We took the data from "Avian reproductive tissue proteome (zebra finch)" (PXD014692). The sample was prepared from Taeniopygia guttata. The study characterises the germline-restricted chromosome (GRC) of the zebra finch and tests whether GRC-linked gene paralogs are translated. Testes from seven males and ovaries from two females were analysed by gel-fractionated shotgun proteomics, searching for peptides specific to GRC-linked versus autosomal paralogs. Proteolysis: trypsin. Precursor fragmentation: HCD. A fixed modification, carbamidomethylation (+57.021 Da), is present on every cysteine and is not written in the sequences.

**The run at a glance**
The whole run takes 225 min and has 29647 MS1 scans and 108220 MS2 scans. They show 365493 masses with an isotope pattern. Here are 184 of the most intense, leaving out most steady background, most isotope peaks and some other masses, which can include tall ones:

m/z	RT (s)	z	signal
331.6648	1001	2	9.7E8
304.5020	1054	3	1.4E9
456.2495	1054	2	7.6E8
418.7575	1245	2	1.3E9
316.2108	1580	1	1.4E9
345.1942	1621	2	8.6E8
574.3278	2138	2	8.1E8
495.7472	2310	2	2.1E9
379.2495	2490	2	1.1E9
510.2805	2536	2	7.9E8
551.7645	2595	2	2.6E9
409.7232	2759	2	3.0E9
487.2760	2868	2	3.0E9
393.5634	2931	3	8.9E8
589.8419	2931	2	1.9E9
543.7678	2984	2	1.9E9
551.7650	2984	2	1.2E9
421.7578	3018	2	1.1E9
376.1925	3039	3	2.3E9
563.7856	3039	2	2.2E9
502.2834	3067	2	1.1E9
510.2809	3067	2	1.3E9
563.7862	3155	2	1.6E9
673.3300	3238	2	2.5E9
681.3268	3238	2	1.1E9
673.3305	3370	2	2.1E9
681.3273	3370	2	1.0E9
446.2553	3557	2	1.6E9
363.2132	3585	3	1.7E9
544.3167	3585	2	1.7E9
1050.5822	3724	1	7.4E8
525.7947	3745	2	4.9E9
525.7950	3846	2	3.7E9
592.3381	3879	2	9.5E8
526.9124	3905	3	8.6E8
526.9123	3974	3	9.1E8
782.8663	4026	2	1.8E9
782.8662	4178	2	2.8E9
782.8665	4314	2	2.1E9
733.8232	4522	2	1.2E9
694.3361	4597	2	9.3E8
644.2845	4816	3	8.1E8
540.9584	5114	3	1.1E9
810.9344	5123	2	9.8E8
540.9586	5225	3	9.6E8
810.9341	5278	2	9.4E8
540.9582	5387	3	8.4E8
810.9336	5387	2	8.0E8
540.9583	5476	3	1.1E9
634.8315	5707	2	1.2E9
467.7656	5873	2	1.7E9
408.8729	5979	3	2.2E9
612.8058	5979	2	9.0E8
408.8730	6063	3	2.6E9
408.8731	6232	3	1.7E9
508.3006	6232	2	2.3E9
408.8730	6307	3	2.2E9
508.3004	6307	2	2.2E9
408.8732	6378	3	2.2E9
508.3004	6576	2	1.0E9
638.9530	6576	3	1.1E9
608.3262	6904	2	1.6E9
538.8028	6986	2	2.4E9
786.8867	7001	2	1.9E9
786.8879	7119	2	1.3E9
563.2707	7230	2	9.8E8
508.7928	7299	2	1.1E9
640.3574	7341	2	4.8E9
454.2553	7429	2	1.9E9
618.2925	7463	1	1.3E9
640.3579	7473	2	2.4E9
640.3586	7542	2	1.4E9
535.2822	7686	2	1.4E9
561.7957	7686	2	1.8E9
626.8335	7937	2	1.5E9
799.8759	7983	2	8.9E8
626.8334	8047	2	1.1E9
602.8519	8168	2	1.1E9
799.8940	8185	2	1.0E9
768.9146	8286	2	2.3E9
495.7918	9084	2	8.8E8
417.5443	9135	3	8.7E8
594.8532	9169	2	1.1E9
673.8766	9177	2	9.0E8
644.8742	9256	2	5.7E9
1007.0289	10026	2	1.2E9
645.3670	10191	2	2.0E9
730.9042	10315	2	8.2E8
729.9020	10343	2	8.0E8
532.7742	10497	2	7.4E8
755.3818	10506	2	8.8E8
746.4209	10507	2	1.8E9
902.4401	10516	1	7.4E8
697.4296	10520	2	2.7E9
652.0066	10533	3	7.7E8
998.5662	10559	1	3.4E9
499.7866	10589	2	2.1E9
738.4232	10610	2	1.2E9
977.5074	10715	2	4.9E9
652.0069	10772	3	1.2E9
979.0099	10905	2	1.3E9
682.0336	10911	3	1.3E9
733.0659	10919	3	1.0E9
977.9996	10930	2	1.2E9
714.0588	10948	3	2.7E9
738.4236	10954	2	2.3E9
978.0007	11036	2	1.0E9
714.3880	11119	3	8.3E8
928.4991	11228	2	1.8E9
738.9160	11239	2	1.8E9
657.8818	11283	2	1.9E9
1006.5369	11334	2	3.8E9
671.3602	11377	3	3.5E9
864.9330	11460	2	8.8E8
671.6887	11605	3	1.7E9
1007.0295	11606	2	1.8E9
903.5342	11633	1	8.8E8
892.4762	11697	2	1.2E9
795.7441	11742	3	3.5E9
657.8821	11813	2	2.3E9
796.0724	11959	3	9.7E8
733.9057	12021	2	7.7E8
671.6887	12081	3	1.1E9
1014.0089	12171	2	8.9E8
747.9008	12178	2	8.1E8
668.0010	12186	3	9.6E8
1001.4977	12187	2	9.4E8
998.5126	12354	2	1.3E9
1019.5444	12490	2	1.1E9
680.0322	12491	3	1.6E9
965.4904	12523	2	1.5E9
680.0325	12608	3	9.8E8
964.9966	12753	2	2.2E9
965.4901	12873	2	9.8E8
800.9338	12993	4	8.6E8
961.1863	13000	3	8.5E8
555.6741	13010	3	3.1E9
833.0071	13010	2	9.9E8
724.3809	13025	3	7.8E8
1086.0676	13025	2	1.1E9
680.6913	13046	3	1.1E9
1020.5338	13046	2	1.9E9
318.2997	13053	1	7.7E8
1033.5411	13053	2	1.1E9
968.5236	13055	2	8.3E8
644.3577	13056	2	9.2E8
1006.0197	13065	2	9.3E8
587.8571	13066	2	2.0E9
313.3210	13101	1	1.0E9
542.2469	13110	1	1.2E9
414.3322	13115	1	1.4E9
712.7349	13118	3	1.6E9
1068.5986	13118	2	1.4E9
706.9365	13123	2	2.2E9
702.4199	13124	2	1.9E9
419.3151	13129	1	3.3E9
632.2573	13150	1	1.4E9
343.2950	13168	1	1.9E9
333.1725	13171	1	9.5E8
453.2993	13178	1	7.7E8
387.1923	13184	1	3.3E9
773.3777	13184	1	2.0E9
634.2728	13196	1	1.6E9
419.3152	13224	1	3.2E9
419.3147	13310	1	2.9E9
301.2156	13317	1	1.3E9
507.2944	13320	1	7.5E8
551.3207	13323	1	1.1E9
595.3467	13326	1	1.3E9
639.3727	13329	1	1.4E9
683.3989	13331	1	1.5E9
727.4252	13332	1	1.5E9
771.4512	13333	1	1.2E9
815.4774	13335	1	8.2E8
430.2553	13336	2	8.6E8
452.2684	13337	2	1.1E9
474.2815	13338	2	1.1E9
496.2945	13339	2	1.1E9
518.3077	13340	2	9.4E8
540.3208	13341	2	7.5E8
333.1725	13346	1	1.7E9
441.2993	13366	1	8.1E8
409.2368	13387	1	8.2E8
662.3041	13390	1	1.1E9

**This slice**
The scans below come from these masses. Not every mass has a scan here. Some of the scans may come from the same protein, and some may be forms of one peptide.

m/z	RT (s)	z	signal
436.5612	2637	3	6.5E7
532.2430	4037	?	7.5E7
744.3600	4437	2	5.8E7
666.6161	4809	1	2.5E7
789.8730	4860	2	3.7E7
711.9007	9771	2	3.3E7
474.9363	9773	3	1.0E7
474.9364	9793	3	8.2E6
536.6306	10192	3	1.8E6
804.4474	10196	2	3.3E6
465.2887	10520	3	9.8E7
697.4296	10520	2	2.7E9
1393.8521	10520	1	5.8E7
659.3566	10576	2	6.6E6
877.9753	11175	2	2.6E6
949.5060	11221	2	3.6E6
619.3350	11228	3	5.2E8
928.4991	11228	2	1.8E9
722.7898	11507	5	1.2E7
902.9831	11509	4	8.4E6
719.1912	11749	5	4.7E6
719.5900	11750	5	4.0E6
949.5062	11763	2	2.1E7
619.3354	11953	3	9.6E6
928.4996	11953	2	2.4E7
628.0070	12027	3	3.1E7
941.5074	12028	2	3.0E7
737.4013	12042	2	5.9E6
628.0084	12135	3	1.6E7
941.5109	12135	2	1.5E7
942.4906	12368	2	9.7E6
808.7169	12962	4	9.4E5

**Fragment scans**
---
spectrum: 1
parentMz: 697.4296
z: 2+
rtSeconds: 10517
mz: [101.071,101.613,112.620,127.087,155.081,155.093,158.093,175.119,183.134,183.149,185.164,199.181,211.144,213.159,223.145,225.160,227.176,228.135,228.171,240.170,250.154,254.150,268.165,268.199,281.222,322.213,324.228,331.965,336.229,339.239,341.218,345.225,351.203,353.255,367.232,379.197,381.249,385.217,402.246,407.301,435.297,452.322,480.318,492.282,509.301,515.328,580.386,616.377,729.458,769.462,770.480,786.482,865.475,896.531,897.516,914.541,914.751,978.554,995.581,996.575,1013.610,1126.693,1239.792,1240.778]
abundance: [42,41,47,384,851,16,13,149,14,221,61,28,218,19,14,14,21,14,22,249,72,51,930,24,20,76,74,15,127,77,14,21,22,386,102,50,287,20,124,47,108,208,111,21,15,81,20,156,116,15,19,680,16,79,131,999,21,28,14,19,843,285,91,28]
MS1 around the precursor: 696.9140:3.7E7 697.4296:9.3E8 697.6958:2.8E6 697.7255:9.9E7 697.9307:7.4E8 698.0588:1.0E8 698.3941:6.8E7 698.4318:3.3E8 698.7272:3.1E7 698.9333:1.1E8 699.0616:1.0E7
Sequences that fit:
1) GPLLVQGLTLGGLR 99%
Identified fragments: 101.071 = imm Q; 127.087 = a2; 155.081 = b2; 158.093 = y1-NH3; 175.119 = y1; 183.149 = internal PL-CO; 185.164 = internal LV-CO; 199.181 = internal LL-CO; 211.144 = internal PL; 213.159 = internal LV; 227.176 = internal LL; 228.135 = internal VQ; 240.170 = a3; 250.154 = b3-H2O; 268.165 = b3; 324.228 = internal PLL; 341.218 = internal LVQ; 345.225 = y3; 353.255 = a4; 381.249 = b4; 385.217 = y4-NH3; 402.246 = y4; 452.322 = a5; 480.318 = b5; 515.328 = y5; 616.377 = y6; 729.458 = y7; 769.462 = y8-NH3; 786.482 = y8; 896.531 = y9-H2O; 897.516 = y9-NH3; 914.541 = y9; 996.575 = y10-NH3; 1013.610 = y10; 1126.693 = y11

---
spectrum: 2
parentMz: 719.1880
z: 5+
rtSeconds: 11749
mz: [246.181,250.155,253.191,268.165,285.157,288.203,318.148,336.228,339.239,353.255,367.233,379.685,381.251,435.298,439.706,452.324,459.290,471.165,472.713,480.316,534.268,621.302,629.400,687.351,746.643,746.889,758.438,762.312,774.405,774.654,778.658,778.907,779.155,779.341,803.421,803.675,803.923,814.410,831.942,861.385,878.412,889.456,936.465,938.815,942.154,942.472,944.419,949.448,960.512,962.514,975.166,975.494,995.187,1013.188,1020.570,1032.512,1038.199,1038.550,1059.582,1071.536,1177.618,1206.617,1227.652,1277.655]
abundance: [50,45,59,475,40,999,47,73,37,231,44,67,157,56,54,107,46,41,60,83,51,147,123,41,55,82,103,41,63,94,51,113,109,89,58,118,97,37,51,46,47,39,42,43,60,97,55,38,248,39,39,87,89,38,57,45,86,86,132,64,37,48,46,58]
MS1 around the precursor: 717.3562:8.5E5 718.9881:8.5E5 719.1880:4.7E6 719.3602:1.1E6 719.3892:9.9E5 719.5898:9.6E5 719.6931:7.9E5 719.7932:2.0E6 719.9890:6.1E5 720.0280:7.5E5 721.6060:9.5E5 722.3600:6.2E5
Sequences that fit:
1) GPLLVQGLTLGGLRCSVIRDSLLVEGEHSMDLR picked at isotope +1 85%
2) something else 15%
Identified fragments: 250.155 = b3-H2O; 268.165 = b3; 285.157 = internal VQG; 288.203 = y2; 353.255 = a4; 379.685 = y6²⁺; 381.251 = b4; 452.324 = a5; 471.165 = internal HSMD; 472.713 = y8²⁺; 480.316 = b5; 534.268 = y4; 621.302 = y5; 944.419 = y8; 995.187 = y27³⁺

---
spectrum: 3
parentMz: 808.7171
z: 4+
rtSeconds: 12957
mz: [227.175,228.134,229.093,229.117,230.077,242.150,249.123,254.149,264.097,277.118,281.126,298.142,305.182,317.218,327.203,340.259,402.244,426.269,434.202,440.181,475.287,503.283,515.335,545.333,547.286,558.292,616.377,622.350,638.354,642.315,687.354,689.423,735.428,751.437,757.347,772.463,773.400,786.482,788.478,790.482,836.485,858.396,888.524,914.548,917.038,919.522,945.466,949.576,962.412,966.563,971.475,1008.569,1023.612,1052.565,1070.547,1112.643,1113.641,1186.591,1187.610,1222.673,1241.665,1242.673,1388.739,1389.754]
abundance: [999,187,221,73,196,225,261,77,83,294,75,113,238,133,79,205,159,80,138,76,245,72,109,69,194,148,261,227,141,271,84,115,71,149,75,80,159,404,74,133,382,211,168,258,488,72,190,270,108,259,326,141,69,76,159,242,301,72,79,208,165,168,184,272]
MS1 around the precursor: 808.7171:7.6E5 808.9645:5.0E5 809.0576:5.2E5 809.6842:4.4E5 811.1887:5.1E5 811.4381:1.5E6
Sequences that fit:
1) TFANITPAEVAALVGPERGPLLVQGLTLGGLR picked at isotope +1 90%
Identified fragments: 228.134 = internal LGG; 242.150 = internal VAA; 249.123 = b2; 254.149 = internal VGP; 298.142 = internal PAE; 402.244 = y4; 434.202 = b4; 515.335 = y5; 547.286 = b5; 616.377 = y6; 786.482 = y8; 888.524 = y17²⁺; 914.548 = y9; 917.038 = y18²⁺; 945.466 = b9; 966.563 = y19²⁺; 1242.673 = b25-H2O²⁺

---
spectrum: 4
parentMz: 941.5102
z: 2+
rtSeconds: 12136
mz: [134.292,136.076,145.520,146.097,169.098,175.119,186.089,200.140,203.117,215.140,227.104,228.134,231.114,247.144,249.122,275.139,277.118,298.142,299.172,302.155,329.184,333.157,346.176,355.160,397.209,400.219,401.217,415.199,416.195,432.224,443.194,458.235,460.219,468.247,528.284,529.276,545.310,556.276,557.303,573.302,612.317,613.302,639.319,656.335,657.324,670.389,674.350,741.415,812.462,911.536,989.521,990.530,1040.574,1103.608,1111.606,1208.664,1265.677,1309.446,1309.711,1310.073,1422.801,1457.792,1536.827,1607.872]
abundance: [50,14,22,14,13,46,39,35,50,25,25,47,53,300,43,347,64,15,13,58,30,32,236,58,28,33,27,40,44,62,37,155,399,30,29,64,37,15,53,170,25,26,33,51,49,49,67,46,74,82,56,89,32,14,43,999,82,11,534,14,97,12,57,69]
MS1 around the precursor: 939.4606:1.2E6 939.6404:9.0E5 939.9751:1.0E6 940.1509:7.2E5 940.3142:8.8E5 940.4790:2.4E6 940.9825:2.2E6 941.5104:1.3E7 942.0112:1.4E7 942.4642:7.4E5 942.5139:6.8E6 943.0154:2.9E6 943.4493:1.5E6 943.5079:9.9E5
Sequences that fit:
1) (+26)-TFANITPAEVAALVGPER 85%
2) something else 15%
Identified fragments: 169.098 = internal PA; 175.119 = y1; 186.089 = internal AN; 200.140 = internal NI-CO; 215.140 = internal IT; 227.104 = internal PE; 228.134 = internal NI; 247.144 = a2; 275.139 = b2; 298.142 = internal PAE; 299.172 = internal ANI; 329.184 = internal NIT; 333.157 = internal FAN; 346.176 = b3; 397.209 = internal PAEV; 400.219 = internal ANIT; 401.217 = y3; 432.224 = a4; 443.194 = b4-NH3; 458.235 = y4; 460.219 = b4; 468.247 = internal PAEVA; 545.310 = a5; 556.276 = b5-NH3; 557.303 = y5; 573.302 = b5; 656.335 = b6-H2O; 657.324 = b6-NH3; 670.389 = y6; 674.350 = b6; 812.462 = y8; 911.536 = y9; 1040.574 = y10; 1111.606 = y11; 1208.664 = y12; 1309.711 = y13; 1422.801 = y14; 1536.827 = y15; 1607.872 = y16

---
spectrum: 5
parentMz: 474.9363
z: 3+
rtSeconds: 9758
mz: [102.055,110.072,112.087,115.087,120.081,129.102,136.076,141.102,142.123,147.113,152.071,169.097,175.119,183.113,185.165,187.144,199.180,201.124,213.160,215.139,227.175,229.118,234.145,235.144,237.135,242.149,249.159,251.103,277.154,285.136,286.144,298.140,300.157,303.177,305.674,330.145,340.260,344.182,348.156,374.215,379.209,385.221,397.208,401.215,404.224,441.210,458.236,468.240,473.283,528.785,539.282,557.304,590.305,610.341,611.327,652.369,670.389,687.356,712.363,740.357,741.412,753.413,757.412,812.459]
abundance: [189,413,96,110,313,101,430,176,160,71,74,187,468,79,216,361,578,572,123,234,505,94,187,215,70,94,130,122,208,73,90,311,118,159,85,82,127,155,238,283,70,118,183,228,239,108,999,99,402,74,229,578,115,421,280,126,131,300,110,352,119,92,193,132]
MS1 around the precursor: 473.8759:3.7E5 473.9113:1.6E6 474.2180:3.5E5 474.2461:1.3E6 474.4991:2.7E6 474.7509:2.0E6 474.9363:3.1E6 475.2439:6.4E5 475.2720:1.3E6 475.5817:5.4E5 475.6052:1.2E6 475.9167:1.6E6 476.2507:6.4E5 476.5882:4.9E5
Against scan 4, this peptide measures about 459.22 Da lighter. Shared peaks include that scan's y1, y3, y4, y5, y6 and y8.
Sequences that fit:
1) ITPAEVAALVGPER 99%
Identified fragments: 102.055 = imm E; 112.087 = imm R-NH3; 175.119 = y1; 187.144 = a2; 215.139 = b2; 242.149 = internal VAA; 298.140 = internal PAE; 300.157 = internal AEV; 397.208 = internal PAEV; 401.215 = y3; 441.210 = y4-NH3; 458.236 = y4; 539.282 = internal PAEVAA; 557.304 = y5; 670.389 = y6; 753.413 = b8; 812.459 = y8

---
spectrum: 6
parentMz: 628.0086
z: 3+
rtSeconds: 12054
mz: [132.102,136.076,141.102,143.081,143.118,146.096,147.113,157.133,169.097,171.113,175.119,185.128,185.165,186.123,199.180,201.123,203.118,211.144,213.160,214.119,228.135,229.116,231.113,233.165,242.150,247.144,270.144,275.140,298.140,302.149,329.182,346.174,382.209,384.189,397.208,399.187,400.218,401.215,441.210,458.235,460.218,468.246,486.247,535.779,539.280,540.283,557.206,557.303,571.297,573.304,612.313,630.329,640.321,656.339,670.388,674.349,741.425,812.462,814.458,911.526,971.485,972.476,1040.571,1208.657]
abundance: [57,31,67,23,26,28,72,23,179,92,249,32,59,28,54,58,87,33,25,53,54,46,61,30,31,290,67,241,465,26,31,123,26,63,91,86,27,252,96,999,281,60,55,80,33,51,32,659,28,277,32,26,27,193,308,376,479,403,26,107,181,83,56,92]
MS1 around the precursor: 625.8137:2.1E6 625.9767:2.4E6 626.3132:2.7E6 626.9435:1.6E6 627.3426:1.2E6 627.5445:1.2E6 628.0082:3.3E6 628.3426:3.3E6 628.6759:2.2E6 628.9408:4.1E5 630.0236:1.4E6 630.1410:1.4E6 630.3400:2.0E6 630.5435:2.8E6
The same neutral mass as scan 4, at another charge. Recurring here: scan 4's y3, y4, y5, y6, y8, y9, y10 and y12.
Sequences that fit:
1) (+26)-TFANITPAEVAALVGPER 85%
2) something else 15%
Identified fragments: 141.102 = internal PA-CO; 143.081 = internal AA; 143.118 = internal VA-CO; 157.133 = internal AL-CO; 169.097 = internal PA; 171.113 = internal VA; 175.119 = y1; 185.128 = internal AL; 185.165 = internal LV-CO; 201.123 = internal EV-CO; 213.160 = internal LV; 228.135 = internal NI; 229.116 = internal EV; 242.150 = internal VAA; 247.144 = a2; 270.144 = internal TPA; 275.140 = b2; 298.140 = internal PAE; 329.182 = internal NIT; 346.174 = b3; 384.189 = y3-NH3; 397.208 = internal PAEV; 399.187 = internal TPAE; 400.218 = internal ANIT; 401.215 = y3; 441.210 = y4-NH3; 458.235 = y4; 460.218 = b4; 468.246 = internal PAEVA; 539.280 = internal PAEVAA; 540.283 = y5-NH3; 557.303 = y5; 573.304 = b5; 656.339 = b6-H2O; 670.388 = y6; 674.349 = b6; 741.425 = y7; 812.462 = y8; 911.526 = y9; 971.485 = b9; 1040.571 = y10; 1208.657 = y12

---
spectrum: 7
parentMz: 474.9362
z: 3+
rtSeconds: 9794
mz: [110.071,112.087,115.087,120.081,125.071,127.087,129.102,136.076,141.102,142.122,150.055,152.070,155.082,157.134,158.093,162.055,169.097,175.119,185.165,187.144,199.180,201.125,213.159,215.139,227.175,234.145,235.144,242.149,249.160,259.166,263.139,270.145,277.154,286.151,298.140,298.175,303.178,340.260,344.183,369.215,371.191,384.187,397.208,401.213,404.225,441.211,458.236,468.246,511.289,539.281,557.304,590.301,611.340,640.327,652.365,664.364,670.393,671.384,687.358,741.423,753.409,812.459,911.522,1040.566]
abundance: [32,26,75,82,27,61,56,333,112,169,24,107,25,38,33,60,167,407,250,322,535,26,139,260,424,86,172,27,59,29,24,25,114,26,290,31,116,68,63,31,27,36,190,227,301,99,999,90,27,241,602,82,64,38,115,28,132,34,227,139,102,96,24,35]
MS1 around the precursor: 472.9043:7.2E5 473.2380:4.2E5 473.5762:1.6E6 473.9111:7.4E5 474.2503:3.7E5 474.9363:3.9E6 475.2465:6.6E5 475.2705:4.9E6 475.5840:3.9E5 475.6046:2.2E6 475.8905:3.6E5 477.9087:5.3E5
Same precursor as scan 5. Shared peaks include that scan's b2, b8, y1, y3, y4, y5, y6 and y8.
Sequences that fit:
1) ITPAEVAALVGPER 99%
Identified fragments: 112.087 = imm R-NH3; 127.087 = internal GP-CO; 141.102 = internal PA-CO; 155.082 = internal GP; 158.093 = y1-NH3; 169.097 = internal PA; 175.119 = y1; 185.165 = internal LV-CO; 187.144 = a2; 213.159 = internal LV; 215.139 = b2; 242.149 = internal VAA; 270.145 = y5-H2O²⁺; 286.151 = y2-H2O; 298.140 = internal PAE; 371.191 = internal AEVA; 384.187 = y3-NH3; 397.208 = internal PAEV; 401.213 = y3; 441.211 = y4-NH3; 458.236 = y4; 468.246 = internal PAEVA; 539.281 = internal PAEVAA; 557.304 = y5; 611.340 = b6; 664.364 = b7-H2O; 670.393 = y6; 741.423 = y7; 753.409 = b8; 812.459 = y8; 911.522 = y9; 1040.566 = y10

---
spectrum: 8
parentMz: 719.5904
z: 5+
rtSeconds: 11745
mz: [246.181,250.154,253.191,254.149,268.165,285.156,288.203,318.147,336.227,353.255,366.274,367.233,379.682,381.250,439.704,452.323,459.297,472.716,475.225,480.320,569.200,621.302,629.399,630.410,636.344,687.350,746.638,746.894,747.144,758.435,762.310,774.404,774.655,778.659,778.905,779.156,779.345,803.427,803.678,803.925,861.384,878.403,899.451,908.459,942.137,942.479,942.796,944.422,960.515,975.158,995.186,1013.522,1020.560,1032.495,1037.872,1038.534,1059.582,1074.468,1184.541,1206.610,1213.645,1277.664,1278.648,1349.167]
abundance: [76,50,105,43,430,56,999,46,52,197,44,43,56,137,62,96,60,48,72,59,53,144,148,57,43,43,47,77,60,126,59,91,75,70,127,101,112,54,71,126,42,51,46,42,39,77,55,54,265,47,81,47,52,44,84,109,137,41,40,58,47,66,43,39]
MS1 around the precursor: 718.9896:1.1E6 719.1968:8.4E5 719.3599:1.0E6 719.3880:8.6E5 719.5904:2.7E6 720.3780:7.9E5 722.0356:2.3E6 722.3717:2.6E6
Sequences that fit:
1) GPLLVQGLTLGGLRCSVIRDSLLVEGEHSMDLR picked at isotope +3 85%
2) something else 15%
Identified fragments: 250.154 = b3-H2O; 268.165 = b3; 285.156 = internal VQG; 288.203 = y2; 353.255 = a4; 379.682 = y6²⁺; 381.250 = b4; 452.323 = a5; 472.716 = y8²⁺; 480.320 = b5; 621.302 = y5; 944.422 = y8; 995.186 = y27³⁺; 1037.872 = y28³⁺

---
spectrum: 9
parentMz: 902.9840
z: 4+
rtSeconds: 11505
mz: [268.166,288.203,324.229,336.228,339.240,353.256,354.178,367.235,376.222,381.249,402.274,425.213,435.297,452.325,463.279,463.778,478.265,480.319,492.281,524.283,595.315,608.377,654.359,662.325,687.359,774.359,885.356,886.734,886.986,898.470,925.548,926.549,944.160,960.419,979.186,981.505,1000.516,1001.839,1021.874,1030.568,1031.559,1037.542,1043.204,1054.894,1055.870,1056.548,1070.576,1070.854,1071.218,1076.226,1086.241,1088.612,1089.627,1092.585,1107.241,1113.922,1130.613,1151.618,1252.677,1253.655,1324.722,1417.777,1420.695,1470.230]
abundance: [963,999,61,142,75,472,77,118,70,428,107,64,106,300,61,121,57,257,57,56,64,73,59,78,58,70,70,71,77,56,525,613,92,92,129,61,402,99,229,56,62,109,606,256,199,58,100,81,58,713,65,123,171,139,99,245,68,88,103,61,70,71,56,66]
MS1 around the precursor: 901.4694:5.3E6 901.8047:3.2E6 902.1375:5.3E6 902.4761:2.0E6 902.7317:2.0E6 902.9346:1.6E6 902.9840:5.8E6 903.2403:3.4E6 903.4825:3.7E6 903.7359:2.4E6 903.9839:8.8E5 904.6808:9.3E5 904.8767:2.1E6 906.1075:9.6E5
Sequences that fit:
1) GPLLVQGLTLGGLRCSVIRDSLLVEGEHSM(ox)DLR picked at isotope +2 85%
2) something else 15%
Identified fragments: 268.166 = b3; 288.203 = y2; 324.229 = internal PLL; 353.256 = a4; 381.249 = b4; 452.325 = a5; 480.319 = b5; 608.377 = b6; 774.359 = y6; 960.419 = y8; 981.505 = y26³⁺; 1000.516 = y27³⁺; 1043.204 = y28³⁺; 1076.226 = y29³⁺; 1089.627 = b12-NH3; 1107.241 = b31³⁺; 1113.922 = y30³⁺; 1151.618 = y31³⁺

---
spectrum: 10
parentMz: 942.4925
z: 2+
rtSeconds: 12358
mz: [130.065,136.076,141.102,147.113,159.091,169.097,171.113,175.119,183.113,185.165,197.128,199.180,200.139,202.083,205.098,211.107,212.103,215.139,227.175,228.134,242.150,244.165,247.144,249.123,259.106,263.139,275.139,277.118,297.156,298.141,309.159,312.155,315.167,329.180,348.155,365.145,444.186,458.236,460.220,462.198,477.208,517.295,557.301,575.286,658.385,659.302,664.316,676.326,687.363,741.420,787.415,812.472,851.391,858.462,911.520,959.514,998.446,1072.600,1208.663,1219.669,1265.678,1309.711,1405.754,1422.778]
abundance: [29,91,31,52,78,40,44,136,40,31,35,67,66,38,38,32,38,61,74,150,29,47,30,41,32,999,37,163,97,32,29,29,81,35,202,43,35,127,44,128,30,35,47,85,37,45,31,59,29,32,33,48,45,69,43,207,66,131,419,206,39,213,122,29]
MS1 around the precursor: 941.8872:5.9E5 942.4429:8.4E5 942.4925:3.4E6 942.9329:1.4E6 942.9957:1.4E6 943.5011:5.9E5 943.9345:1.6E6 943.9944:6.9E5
Against scan 4, this peptide measures about 1.96 Da heavier. Shared peaks include that scan's y1, y4, y5, y8, y9, y12, y13 and y14. Moved by the same mass: scan 4's b6 to 676.326.
Sequences that fit:
1) (fo)-TFANITPAEVAALVGPER 85%
2) something else 15%
Identified fragments: 175.119 = y1; 242.150 = internal VAA; 249.123 = a2; 259.106 = b2-H2O; 277.118 = b2; 298.141 = internal PAE; 329.180 = internal NIT; 348.155 = b3; 444.186 = b4-H2O; 458.236 = y4; 462.198 = b4; 557.301 = y5; 575.286 = b5; 659.302 = b6-NH3; 676.326 = b6; 741.420 = y7; 812.472 = y8; 911.520 = y9; 1208.663 = y12; 1309.711 = y13; 1405.754 = y14-NH3; 1422.778 = y14

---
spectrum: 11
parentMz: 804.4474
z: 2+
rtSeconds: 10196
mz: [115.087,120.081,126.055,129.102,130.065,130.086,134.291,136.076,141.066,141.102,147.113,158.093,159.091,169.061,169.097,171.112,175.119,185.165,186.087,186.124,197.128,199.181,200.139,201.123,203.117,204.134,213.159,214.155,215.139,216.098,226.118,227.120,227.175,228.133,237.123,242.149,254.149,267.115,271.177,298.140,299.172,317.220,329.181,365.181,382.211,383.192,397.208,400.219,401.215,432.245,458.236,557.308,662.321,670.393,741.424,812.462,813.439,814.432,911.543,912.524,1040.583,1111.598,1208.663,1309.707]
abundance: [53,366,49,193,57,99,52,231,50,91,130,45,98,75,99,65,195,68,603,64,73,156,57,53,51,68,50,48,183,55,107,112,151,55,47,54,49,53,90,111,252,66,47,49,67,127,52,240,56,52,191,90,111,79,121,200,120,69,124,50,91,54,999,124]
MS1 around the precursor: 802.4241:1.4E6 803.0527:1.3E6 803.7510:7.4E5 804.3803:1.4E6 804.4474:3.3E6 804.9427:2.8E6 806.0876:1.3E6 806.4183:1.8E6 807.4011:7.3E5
Against scan 5, the neutral mass is about 185.09 Da heavier. Shared peaks include that scan's y1, y3, y4, y5, y6 and y8.
Sequences that fit:
1) ANITPAEVAALVGPER 99%
Identified fragments: 141.102 = internal PA-CO; 158.093 = a2; 169.061 = b2-NH3; 169.097 = internal PA; 171.112 = internal VA; 175.119 = y1; 185.165 = internal LV-CO; 186.087 = b2; 197.128 = internal IT-H2O; 200.139 = internal NI-CO; 213.159 = internal LV; 215.139 = internal IT; 228.133 = internal NI; 242.149 = internal VAA; 254.149 = internal VGP; 271.177 = a3; 298.140 = internal PAE; 299.172 = b3; 329.181 = internal NIT; 382.211 = b4-H2O; 383.192 = b4-NH3; 397.208 = internal PAEV; 400.219 = b4; 401.215 = y3; 458.236 = y4; 557.308 = y5; 670.393 = y6; 741.424 = y7; 812.462 = y8; 911.543 = y9; 1040.583 = y10; 1111.598 = y11; 1208.663 = y12; 1309.707 = y13

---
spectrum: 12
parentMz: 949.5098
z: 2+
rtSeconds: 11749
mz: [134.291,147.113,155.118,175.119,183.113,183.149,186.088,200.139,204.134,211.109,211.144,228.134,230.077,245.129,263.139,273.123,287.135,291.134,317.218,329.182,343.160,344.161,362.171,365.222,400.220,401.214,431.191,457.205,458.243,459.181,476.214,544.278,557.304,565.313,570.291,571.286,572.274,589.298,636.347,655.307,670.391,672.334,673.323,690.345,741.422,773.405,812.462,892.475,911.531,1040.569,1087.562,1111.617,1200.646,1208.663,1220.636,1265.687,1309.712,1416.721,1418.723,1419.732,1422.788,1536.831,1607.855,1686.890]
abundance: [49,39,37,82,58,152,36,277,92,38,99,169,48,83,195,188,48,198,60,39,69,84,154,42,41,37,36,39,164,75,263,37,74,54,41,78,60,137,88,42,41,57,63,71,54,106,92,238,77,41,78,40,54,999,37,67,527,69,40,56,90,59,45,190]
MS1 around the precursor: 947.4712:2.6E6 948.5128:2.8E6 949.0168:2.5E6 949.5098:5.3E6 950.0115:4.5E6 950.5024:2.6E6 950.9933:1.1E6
Relative to scan 10, the neutral mass is about 14.03 Da heavier. Shared peaks include that scan's y1, y5, y7, y8, y9, y12, y13 and y14. Shifted by that mass: scan 10's b6 to 690.345.
Sequences that fit:
1) (ac)-TFANITPAEVAALVGPER 65%
2) something else 35%
Identified fragments: 175.119 = y1; 186.088 = internal AN; 200.139 = internal NI-CO; 228.134 = internal NI; 263.139 = a2; 273.123 = b2-H2O; 287.135 = y2-NH3; 291.134 = b2; 329.182 = internal NIT; 344.161 = b3-H2O; 362.171 = b3; 400.220 = internal ANIT; 401.214 = y3; 476.214 = b4; 557.304 = y5; 571.286 = b5-H2O; 572.274 = b5-NH3; 589.298 = b5; 670.391 = y6; 672.334 = b6-H2O; 673.323 = b6-NH3; 690.345 = b6; 741.422 = y7; 812.462 = y8; 911.531 = y9; 1040.569 = y10; 1111.617 = y11; 1208.663 = y12; 1309.712 = y13; 1422.788 = y14; 1536.831 = y15

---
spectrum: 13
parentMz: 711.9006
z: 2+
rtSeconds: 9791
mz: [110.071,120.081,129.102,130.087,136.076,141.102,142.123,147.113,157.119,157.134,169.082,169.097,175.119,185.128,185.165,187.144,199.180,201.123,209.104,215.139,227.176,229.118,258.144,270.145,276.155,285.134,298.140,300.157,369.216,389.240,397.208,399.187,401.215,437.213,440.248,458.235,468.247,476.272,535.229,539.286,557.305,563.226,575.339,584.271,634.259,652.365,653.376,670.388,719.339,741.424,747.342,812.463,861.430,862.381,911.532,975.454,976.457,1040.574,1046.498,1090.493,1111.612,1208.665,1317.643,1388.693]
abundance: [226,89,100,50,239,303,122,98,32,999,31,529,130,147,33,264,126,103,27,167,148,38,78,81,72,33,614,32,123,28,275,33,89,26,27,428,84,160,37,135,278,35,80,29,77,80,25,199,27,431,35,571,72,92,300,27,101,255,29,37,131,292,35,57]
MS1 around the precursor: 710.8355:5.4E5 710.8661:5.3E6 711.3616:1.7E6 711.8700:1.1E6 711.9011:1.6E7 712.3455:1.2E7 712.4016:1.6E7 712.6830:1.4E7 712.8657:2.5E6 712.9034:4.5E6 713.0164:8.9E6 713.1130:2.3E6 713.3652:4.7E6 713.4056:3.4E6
The same neutral mass as scan 7, at another charge and at about the same time. Shared peaks include scan 7's y3, y4, y5, y6, y7, y8, y9 and y10.
Sequences that fit:
1) ITPAEVAALVGPER 99%
Identified fragments: 175.119 = y1; 187.144 = a2; 215.139 = b2; 270.145 = internal TPA; 298.140 = internal PAE; 300.157 = internal AEV; 397.208 = internal PAEV; 399.187 = internal TPAE; 401.215 = y3; 458.235 = y4; 468.247 = internal PAEVA; 539.286 = internal PAEVAA; 557.305 = y5; 670.388 = y6; 741.424 = y7; 812.463 = y8; 911.532 = y9; 1040.574 = y10; 1111.612 = y11; 1208.665 = y12

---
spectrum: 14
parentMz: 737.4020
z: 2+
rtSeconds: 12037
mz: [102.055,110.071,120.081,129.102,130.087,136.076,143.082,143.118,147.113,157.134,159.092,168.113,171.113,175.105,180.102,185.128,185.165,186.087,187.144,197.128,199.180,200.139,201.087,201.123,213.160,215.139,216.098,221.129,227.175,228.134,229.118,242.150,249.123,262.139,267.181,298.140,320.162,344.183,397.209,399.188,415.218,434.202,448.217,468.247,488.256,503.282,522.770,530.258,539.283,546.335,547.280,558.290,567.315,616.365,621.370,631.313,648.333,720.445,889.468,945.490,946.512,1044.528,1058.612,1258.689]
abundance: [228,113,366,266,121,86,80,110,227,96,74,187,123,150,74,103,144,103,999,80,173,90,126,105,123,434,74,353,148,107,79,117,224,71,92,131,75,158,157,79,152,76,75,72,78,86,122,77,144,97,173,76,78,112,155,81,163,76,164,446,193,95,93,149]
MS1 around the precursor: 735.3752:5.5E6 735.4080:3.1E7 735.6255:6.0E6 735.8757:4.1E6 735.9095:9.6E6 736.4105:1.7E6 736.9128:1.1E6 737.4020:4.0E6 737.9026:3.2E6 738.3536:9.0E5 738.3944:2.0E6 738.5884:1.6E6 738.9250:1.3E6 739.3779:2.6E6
Sequences that fit:
1) TFANITPAEVAALVG 90%
Identified fragments: 102.055 = imm E; 120.081 = imm F; 175.105 = y2; 221.129 = a2; 249.123 = b2; 320.162 = b3; 434.202 = b4; 530.258 = b5-NH3; 547.280 = b5; 631.313 = b6-NH3; 648.333 = b6; 1044.528 = b10

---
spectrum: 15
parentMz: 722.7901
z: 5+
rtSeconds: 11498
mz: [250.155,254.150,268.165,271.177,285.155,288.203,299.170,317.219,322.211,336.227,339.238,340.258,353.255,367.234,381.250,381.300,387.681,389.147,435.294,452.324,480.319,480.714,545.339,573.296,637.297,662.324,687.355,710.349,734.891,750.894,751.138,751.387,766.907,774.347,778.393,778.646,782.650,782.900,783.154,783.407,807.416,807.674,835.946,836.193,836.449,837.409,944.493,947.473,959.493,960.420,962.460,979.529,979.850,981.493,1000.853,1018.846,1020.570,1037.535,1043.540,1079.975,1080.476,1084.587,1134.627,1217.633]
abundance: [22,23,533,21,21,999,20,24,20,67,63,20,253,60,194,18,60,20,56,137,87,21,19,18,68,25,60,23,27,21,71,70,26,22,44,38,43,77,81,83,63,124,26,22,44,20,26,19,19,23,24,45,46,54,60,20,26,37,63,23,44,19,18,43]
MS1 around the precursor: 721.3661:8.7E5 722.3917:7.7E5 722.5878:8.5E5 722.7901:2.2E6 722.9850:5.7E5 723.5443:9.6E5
Sequences that fit:
1) GPLLVQGLTLGGLRCSVIRDSLLVEGEHSM(ox)DLR picked at isotope +3 85%
2) something else 15%
Identified fragments: 250.155 = b3-H2O; 268.165 = b3; 271.177 = y2-NH3; 285.155 = internal VQG; 288.203 = y2; 299.170 = internal QGL; 353.255 = a4; 381.250 = b4; 387.681 = y6²⁺; 452.324 = a5; 480.319 = b5; 480.714 = y8²⁺; 573.296 = y5-CH4SO; 637.297 = y5; 960.420 = y8

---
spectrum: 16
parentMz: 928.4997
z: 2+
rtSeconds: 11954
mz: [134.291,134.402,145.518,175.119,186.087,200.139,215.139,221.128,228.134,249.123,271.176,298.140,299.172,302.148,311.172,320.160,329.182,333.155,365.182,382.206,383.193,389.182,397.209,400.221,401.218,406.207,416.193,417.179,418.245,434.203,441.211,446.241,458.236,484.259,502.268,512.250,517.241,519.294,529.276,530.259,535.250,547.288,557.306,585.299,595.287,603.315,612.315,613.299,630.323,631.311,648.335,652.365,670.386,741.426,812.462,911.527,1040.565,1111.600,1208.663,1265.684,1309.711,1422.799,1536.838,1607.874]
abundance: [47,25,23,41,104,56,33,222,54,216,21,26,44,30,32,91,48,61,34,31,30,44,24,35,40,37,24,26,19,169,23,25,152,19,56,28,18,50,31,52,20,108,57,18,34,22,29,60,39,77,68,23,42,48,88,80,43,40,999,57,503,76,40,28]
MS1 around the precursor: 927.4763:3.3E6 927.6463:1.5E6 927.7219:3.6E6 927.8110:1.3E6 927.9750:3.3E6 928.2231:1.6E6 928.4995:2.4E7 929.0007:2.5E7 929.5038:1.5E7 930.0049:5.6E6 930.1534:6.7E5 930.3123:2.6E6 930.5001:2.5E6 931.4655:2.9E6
Relative to scan 6, this peptide measures about 26.02 Da lighter. Recurring here: that scan's y4, y5, y6, y7, y8, y9, y10 and y12. Shifted by that mass: scan 6's b2 to 249.123, b3 to 320.160, b4 to 434.203, b5 to 547.288, b6 to 648.335.
Sequences that fit:
1) TFANITPAEVAALVGPER 99%
Identified fragments: 175.119 = y1; 186.087 = internal AN; 200.139 = internal NI-CO; 215.139 = internal IT; 221.128 = a2; 228.134 = internal NI; 249.123 = b2; 298.140 = internal PAE; 299.172 = internal ANI; 302.148 = b3-H2O; 311.172 = internal NIT-H2O; 320.160 = b3; 329.182 = internal NIT; 333.155 = internal FAN; 383.193 = internal VGPE; 397.209 = internal PAEV; 400.221 = internal ANIT; 401.218 = y3; 406.207 = a4; 416.193 = b4-H2O; 417.179 = b4-NH3; 434.203 = b4; 441.211 = y4-NH3; 446.241 = internal FANI; 458.236 = y4; 519.294 = a5; 529.276 = b5-H2O; 530.259 = b5-NH3; 547.288 = b5; 557.306 = y5; 630.323 = b6-H2O; 631.311 = b6-NH3; 648.335 = b6; 670.386 = y6; 741.426 = y7; 812.462 = y8; 911.527 = y9; 1040.565 = y10; 1111.600 = y11; 1208.663 = y12; 1309.711 = y13; 1422.799 = y14; 1536.838 = y15; 1607.874 = y16

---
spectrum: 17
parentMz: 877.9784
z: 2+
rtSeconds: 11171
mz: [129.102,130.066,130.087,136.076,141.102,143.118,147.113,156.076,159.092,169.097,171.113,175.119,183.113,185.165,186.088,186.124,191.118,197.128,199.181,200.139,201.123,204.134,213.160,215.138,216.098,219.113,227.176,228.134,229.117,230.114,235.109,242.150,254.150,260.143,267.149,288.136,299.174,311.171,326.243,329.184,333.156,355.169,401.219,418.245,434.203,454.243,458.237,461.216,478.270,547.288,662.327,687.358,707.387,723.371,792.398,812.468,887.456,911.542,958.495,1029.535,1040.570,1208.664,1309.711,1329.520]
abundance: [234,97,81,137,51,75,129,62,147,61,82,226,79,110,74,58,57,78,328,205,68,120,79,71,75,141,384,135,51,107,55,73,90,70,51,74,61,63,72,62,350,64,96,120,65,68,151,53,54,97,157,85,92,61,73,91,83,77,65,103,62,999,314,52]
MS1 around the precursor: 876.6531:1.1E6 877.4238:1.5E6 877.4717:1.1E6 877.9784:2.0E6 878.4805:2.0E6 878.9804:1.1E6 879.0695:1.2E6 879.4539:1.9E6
Compared with scan 16, the neutral mass is about 101.04 Da lighter. Shared peaks include that scan's y1, y3, y4, y8, y9, y10, y12 and y13. Moved by the same mass: that scan's b3 to 219.113 (b2 here), b4 to 333.156 (b3 here), b6 to 547.288 (b5 here).
Sequences that fit:
1) FANITPAEVAALVGPER 99%
Identified fragments: 175.119 = y1; 191.118 = a2; 219.113 = b2; 242.150 = internal VAA; 254.150 = internal VGP; 299.174 = internal ANI; 311.171 = internal NIT-H2O; 329.184 = internal NIT; 333.156 = b3; 401.219 = y3; 458.237 = y4; 547.288 = b5; 812.468 = y8; 911.542 = y9; 1040.570 = y10; 1208.664 = y12; 1309.711 = y13

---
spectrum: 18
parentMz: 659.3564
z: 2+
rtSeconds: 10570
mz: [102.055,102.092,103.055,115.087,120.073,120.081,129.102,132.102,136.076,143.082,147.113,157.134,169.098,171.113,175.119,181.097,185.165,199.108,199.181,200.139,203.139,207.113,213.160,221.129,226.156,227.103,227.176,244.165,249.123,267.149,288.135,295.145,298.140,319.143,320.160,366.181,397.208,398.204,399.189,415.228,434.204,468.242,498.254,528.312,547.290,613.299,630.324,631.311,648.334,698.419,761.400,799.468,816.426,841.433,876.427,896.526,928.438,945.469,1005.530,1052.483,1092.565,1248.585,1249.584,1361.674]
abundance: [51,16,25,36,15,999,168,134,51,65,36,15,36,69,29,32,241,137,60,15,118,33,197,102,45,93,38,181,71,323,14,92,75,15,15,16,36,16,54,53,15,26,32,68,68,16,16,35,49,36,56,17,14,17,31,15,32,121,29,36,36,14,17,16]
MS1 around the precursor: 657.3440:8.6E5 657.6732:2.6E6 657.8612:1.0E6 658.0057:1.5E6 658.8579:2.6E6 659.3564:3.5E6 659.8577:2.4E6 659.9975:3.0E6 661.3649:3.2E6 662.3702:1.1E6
Against scan 14, the neutral mass is about 156.09 Da lighter. The peaks in common include that scan's b2, b3, b4, b5 and b6.
Sequences that fit:
1) TFANITPAEVAAL 99%
Identified fragments: 102.055 = imm E; 120.081 = imm F; 132.102 = y1; 203.139 = y2; 221.129 = a2; 249.123 = b2; 298.140 = internal PAE; 320.160 = b3; 397.208 = internal PAEV; 399.189 = internal TPAE; 434.204 = b4; 547.290 = b5; 630.324 = b6-H2O; 631.311 = b6-NH3; 648.334 = b6; 816.426 = b8; 928.438 = b9-NH3; 945.469 = b9

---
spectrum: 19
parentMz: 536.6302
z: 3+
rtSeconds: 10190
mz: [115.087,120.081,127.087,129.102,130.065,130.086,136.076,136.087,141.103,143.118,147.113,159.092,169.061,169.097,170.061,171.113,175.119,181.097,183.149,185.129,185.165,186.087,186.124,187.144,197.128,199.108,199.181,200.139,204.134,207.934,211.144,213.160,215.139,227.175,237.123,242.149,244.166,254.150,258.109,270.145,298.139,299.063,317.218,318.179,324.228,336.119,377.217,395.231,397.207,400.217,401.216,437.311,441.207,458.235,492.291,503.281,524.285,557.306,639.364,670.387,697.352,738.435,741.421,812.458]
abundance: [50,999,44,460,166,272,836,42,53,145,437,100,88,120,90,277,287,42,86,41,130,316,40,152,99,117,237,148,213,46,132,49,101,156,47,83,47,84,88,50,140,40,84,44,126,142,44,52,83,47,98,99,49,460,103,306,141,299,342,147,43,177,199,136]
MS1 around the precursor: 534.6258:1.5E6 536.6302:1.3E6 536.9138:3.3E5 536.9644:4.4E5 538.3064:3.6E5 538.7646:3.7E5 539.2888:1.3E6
Same neutral mass as scan 11, in a different charge state and at about the same time. Recurring here: that scan's b4, y1, y3, y4, y5, y6, y7 and y8.
Sequences that fit:
1) ANITPAEVAALVGPER 99%
Identified fragments: 169.061 = b2-NH3; 175.119 = y1; 186.087 = b2; 242.149 = internal VAA; 254.150 = internal VGP; 270.145 = internal TPA; 298.139 = internal PAE; 397.207 = internal PAEV; 400.217 = b4; 401.216 = y3; 441.207 = y4-NH3; 458.235 = y4; 557.306 = y5; 670.387 = y6; 697.352 = b7; 741.421 = y7; 812.458 = y8

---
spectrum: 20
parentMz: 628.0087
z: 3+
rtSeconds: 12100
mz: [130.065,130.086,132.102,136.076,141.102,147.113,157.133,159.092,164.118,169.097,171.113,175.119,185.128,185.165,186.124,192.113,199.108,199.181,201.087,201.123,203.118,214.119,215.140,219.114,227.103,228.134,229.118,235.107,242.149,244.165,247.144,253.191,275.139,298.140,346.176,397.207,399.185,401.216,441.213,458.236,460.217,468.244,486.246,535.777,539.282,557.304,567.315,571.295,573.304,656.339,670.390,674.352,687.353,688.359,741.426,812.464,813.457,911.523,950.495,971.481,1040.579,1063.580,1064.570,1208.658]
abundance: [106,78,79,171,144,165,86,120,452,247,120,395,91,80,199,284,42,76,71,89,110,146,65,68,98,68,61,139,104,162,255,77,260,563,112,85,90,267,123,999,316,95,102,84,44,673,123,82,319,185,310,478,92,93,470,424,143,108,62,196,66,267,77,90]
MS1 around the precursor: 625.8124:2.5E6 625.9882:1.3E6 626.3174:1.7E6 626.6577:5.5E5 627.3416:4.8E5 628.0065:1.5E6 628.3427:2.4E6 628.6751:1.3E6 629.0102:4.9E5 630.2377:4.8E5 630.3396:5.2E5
Same precursor as scan 6. The peaks in common include that scan's y4, y5, y6, y7, y8, y9, y10 and y12.
Sequences that fit:
1) (+26)-TFANITPAEVAALVGPER 80%
2) something else 20%
Identified fragments: 141.102 = internal PA-CO; 157.133 = internal AL-CO; 169.097 = internal PA; 171.113 = internal VA; 175.119 = y1; 185.128 = internal AL; 199.108 = internal TP; 201.087 = internal AE; 201.123 = internal EV-CO; 215.140 = internal IT; 219.114 = internal FA; 227.103 = internal PE; 228.134 = internal NI; 229.118 = internal EV; 242.149 = internal VAA; 247.144 = a2; 275.139 = b2; 298.140 = internal PAE; 346.176 = b3; 397.207 = internal PAEV; 399.185 = internal TPAE; 401.216 = y3; 441.213 = y4-NH3; 458.236 = y4; 460.217 = b4; 468.244 = internal PAEVA; 539.282 = internal PAEVAA; 557.304 = y5; 573.304 = b5; 656.339 = b6-H2O; 670.390 = y6; 674.352 = b6; 741.426 = y7; 812.464 = y8; 911.523 = y9; 971.481 = b9; 1040.579 = y10; 1208.658 = y12

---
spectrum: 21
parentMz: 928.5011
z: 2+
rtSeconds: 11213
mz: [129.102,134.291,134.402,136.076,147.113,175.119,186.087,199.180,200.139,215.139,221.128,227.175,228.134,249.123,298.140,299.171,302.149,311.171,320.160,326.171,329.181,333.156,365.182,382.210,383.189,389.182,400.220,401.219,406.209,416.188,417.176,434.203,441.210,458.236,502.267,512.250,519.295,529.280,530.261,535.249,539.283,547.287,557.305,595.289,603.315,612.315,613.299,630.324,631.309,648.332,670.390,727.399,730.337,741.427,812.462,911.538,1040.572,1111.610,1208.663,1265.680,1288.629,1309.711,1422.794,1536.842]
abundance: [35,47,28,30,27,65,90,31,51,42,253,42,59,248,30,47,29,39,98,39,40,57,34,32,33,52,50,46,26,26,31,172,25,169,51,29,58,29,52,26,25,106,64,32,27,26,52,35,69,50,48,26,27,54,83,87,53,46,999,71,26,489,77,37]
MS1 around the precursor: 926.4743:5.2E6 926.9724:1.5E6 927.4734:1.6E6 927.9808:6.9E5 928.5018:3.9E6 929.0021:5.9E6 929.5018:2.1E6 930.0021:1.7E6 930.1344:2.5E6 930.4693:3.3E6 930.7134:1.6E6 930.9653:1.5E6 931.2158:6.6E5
Same precursor as scan 16, but 12 min earlier. The peaks in common include that scan's y8, y9, y10, y11, y12, y13, y14 and y15.
Sequences that fit:
1) TFANITPAEVAALVGPER 99%
Identified fragments: 175.119 = y1; 186.087 = internal AN; 200.139 = internal NI-CO; 215.139 = internal IT; 221.128 = a2; 228.134 = internal NI; 249.123 = b2; 298.140 = internal PAE; 299.171 = internal ANI; 302.149 = b3-H2O; 311.171 = internal NIT-H2O; 320.160 = b3; 329.181 = internal NIT; 333.156 = internal FAN; 400.220 = internal ANIT; 401.219 = y3; 406.209 = a4; 416.188 = b4-H2O; 417.176 = b4-NH3; 434.203 = b4; 441.210 = y4-NH3; 458.236 = y4; 519.295 = a5; 529.280 = b5-H2O; 530.261 = b5-NH3; 539.283 = internal PAEVAA; 547.287 = b5; 557.305 = y5; 630.324 = b6-H2O; 631.309 = b6-NH3; 648.332 = b6; 670.390 = y6; 741.427 = y7; 812.462 = y8; 911.538 = y9; 1040.572 = y10; 1111.610 = y11; 1208.663 = y12; 1309.711 = y13; 1422.794 = y14; 1536.842 = y15

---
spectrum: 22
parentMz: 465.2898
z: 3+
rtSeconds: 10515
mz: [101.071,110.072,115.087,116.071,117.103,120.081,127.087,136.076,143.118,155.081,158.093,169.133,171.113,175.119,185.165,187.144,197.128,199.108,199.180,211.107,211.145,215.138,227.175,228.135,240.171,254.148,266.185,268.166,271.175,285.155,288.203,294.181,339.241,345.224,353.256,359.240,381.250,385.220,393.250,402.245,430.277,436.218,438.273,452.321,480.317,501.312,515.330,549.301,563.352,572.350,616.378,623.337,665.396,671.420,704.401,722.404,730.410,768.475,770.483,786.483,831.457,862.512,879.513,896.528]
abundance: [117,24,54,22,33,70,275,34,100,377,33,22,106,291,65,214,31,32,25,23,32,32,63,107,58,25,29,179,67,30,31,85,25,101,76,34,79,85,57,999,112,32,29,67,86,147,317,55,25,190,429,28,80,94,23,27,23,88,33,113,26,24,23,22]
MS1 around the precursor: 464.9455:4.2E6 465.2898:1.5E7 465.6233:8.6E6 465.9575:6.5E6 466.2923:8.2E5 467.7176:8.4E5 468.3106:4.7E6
The same neutral mass as scan 1, in a different charge state and at about the same time. Recurring here: that scan's b4, b5, y1, y3, y4, y5, y6 and y8.
Sequences that fit:
1) GPLLVQGLTLGGLR 99%
Identified fragments: 101.071 = imm Q; 127.087 = a2; 143.118 = internal GL-CO; 155.081 = b2; 158.093 = y1-NH3; 171.113 = internal GL; 175.119 = y1; 187.144 = internal LT-CO; 197.128 = internal LT-H2O; 199.180 = internal LL-CO; 211.145 = internal PL; 215.138 = internal LT; 227.175 = internal LL; 228.135 = internal VQ; 240.171 = a3; 268.166 = b3; 271.175 = y2-NH3; 285.155 = internal VQG; 288.203 = y2; 345.224 = y3; 353.256 = a4; 381.250 = b4; 385.220 = y4-NH3; 402.245 = y4; 452.321 = a5; 480.317 = b5; 515.330 = y5; 616.378 = y6; 665.396 = b7; 768.475 = y8-H2O; 786.483 = y8; 896.528 = y9-H2O
Another precursor seems to contribute: ESLPPVVVAAAALR (3+, m/z 464.94): 359.240 = y3; 430.277 = y4; 501.312 = y5; 572.350 = y6; 623.337 = b6; 671.420 = y7; 722.404 = b7; 770.483 = y8

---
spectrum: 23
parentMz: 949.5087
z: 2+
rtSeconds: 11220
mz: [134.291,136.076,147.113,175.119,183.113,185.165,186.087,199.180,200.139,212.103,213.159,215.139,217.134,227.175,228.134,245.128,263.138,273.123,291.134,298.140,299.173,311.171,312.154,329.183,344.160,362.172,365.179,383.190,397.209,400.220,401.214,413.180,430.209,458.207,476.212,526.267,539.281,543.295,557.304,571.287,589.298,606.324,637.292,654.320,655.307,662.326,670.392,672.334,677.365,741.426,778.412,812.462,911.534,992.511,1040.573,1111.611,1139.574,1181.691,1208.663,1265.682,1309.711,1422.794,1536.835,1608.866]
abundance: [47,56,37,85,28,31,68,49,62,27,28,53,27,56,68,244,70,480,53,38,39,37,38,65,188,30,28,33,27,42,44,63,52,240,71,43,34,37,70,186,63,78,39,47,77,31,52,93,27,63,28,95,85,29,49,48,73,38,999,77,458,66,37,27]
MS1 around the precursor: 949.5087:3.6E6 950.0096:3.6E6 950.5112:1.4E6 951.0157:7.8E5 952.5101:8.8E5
Relative to scan 21, the neutral mass is about 42.02 Da heavier. Shared peaks include scan 21's y8, y9, y10, y11, y12, y13, y14 and y15. Shifted by that mass: scan 21's b2 to 291.134, b3 to 362.172, b4 to 476.212, b5 to 589.298.
Sequences that fit:
1) (ac)-TFANITPAEVAALVGPER 75%
2) something else 25%
Identified fragments: 175.119 = y1; 185.165 = internal LV-CO; 186.087 = internal AN; 200.139 = internal NI-CO; 213.159 = internal LV; 215.139 = internal IT; 228.134 = internal NI; 263.138 = a2; 273.123 = b2-H2O; 291.134 = b2; 298.140 = internal PAE; 299.173 = internal ANI; 311.171 = internal NIT-H2O; 329.183 = internal NIT; 344.160 = b3-H2O; 362.172 = b3; 383.190 = internal VGPE; 397.209 = internal PAEV; 400.220 = internal ANIT; 401.214 = y3; 458.207 = b4-H2O; 476.212 = b4; 539.281 = internal PAEVAA; 557.304 = y5; 571.287 = b5-H2O; 589.298 = b5; 670.392 = y6; 672.334 = b6-H2O; 741.426 = y7; 812.462 = y8; 911.534 = y9; 1040.573 = y10; 1111.611 = y11; 1139.574 = b11-H2O; 1208.663 = y12; 1309.711 = y13; 1422.794 = y14; 1536.835 = y15

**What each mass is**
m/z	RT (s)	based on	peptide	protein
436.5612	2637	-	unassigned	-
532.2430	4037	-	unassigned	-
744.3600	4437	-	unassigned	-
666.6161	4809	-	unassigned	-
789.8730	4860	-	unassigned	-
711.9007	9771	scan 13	ITPAEVAALVGPER	PFN1
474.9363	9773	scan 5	ITPAEVAALVGPER	PFN1
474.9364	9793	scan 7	ITPAEVAALVGPER	PFN1
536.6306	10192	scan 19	ANITPAEVAALVGPER	PFN1
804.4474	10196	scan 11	ANITPAEVAALVGPER	PFN1
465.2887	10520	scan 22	GPLLVQGLTLGGLR	PFN1
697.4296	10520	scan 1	GPLLVQGLTLGGLR	PFN1
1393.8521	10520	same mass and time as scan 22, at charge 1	GPLLVQGLTLGGLR	PFN1
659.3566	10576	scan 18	TFANITPAEVAAL	PFN1
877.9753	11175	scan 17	FANITPAEVAALVGPER	PFN1
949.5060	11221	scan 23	(ac)-TFANITPAEVAALVGPER (uncertain)	PFN1, if the peptide is right
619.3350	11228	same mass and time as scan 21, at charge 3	TFANITPAEVAALVGPER	PFN1
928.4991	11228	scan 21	TFANITPAEVAALVGPER	PFN1
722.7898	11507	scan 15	GPLLVQGLTLGGLRCSVIRDSLLVEGEHSM(ox)DLR picked at isotope +3	PFN1
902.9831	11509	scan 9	GPLLVQGLTLGGLRCSVIRDSLLVEGEHSM(ox)DLR picked at isotope +2	PFN1
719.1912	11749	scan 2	GPLLVQGLTLGGLRCSVIRDSLLVEGEHSMDLR picked at isotope +1	PFN1
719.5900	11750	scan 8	GPLLVQGLTLGGLRCSVIRDSLLVEGEHSMDLR picked at isotope +3	PFN1
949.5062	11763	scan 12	(ac)-TFANITPAEVAALVGPER (uncertain)	PFN1, if the peptide is right
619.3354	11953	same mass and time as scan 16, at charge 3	TFANITPAEVAALVGPER	PFN1
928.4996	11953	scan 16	TFANITPAEVAALVGPER	PFN1
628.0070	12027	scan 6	(+26)-TFANITPAEVAALVGPER	PFN1
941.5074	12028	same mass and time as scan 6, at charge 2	(+26)-TFANITPAEVAALVGPER	PFN1
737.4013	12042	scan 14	TFANITPAEVAALVG	PFN1
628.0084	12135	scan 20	(+26)-TFANITPAEVAALVGPER (uncertain)	PFN1, if the peptide is right
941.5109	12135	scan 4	(+26)-TFANITPAEVAALVGPER	PFN1
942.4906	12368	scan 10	(fo)-TFANITPAEVAALVGPER	PFN1
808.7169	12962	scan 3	TFANITPAEVAALVGPERGPLLVQGLTLGGLR picked at isotope +1	PFN1

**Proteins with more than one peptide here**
- Scans 1, 2, 3, 4, 5, 6, 7, 8, 9, 10, 11, 13, 14, 15, 16, 17, 18, 19, 21 and 22: 9 peptides of Profilin (PFN1, A0A674GL26). These scans cover residues 39-89 of its 140 residues. Scans 12, 20 and 23 may belong here too.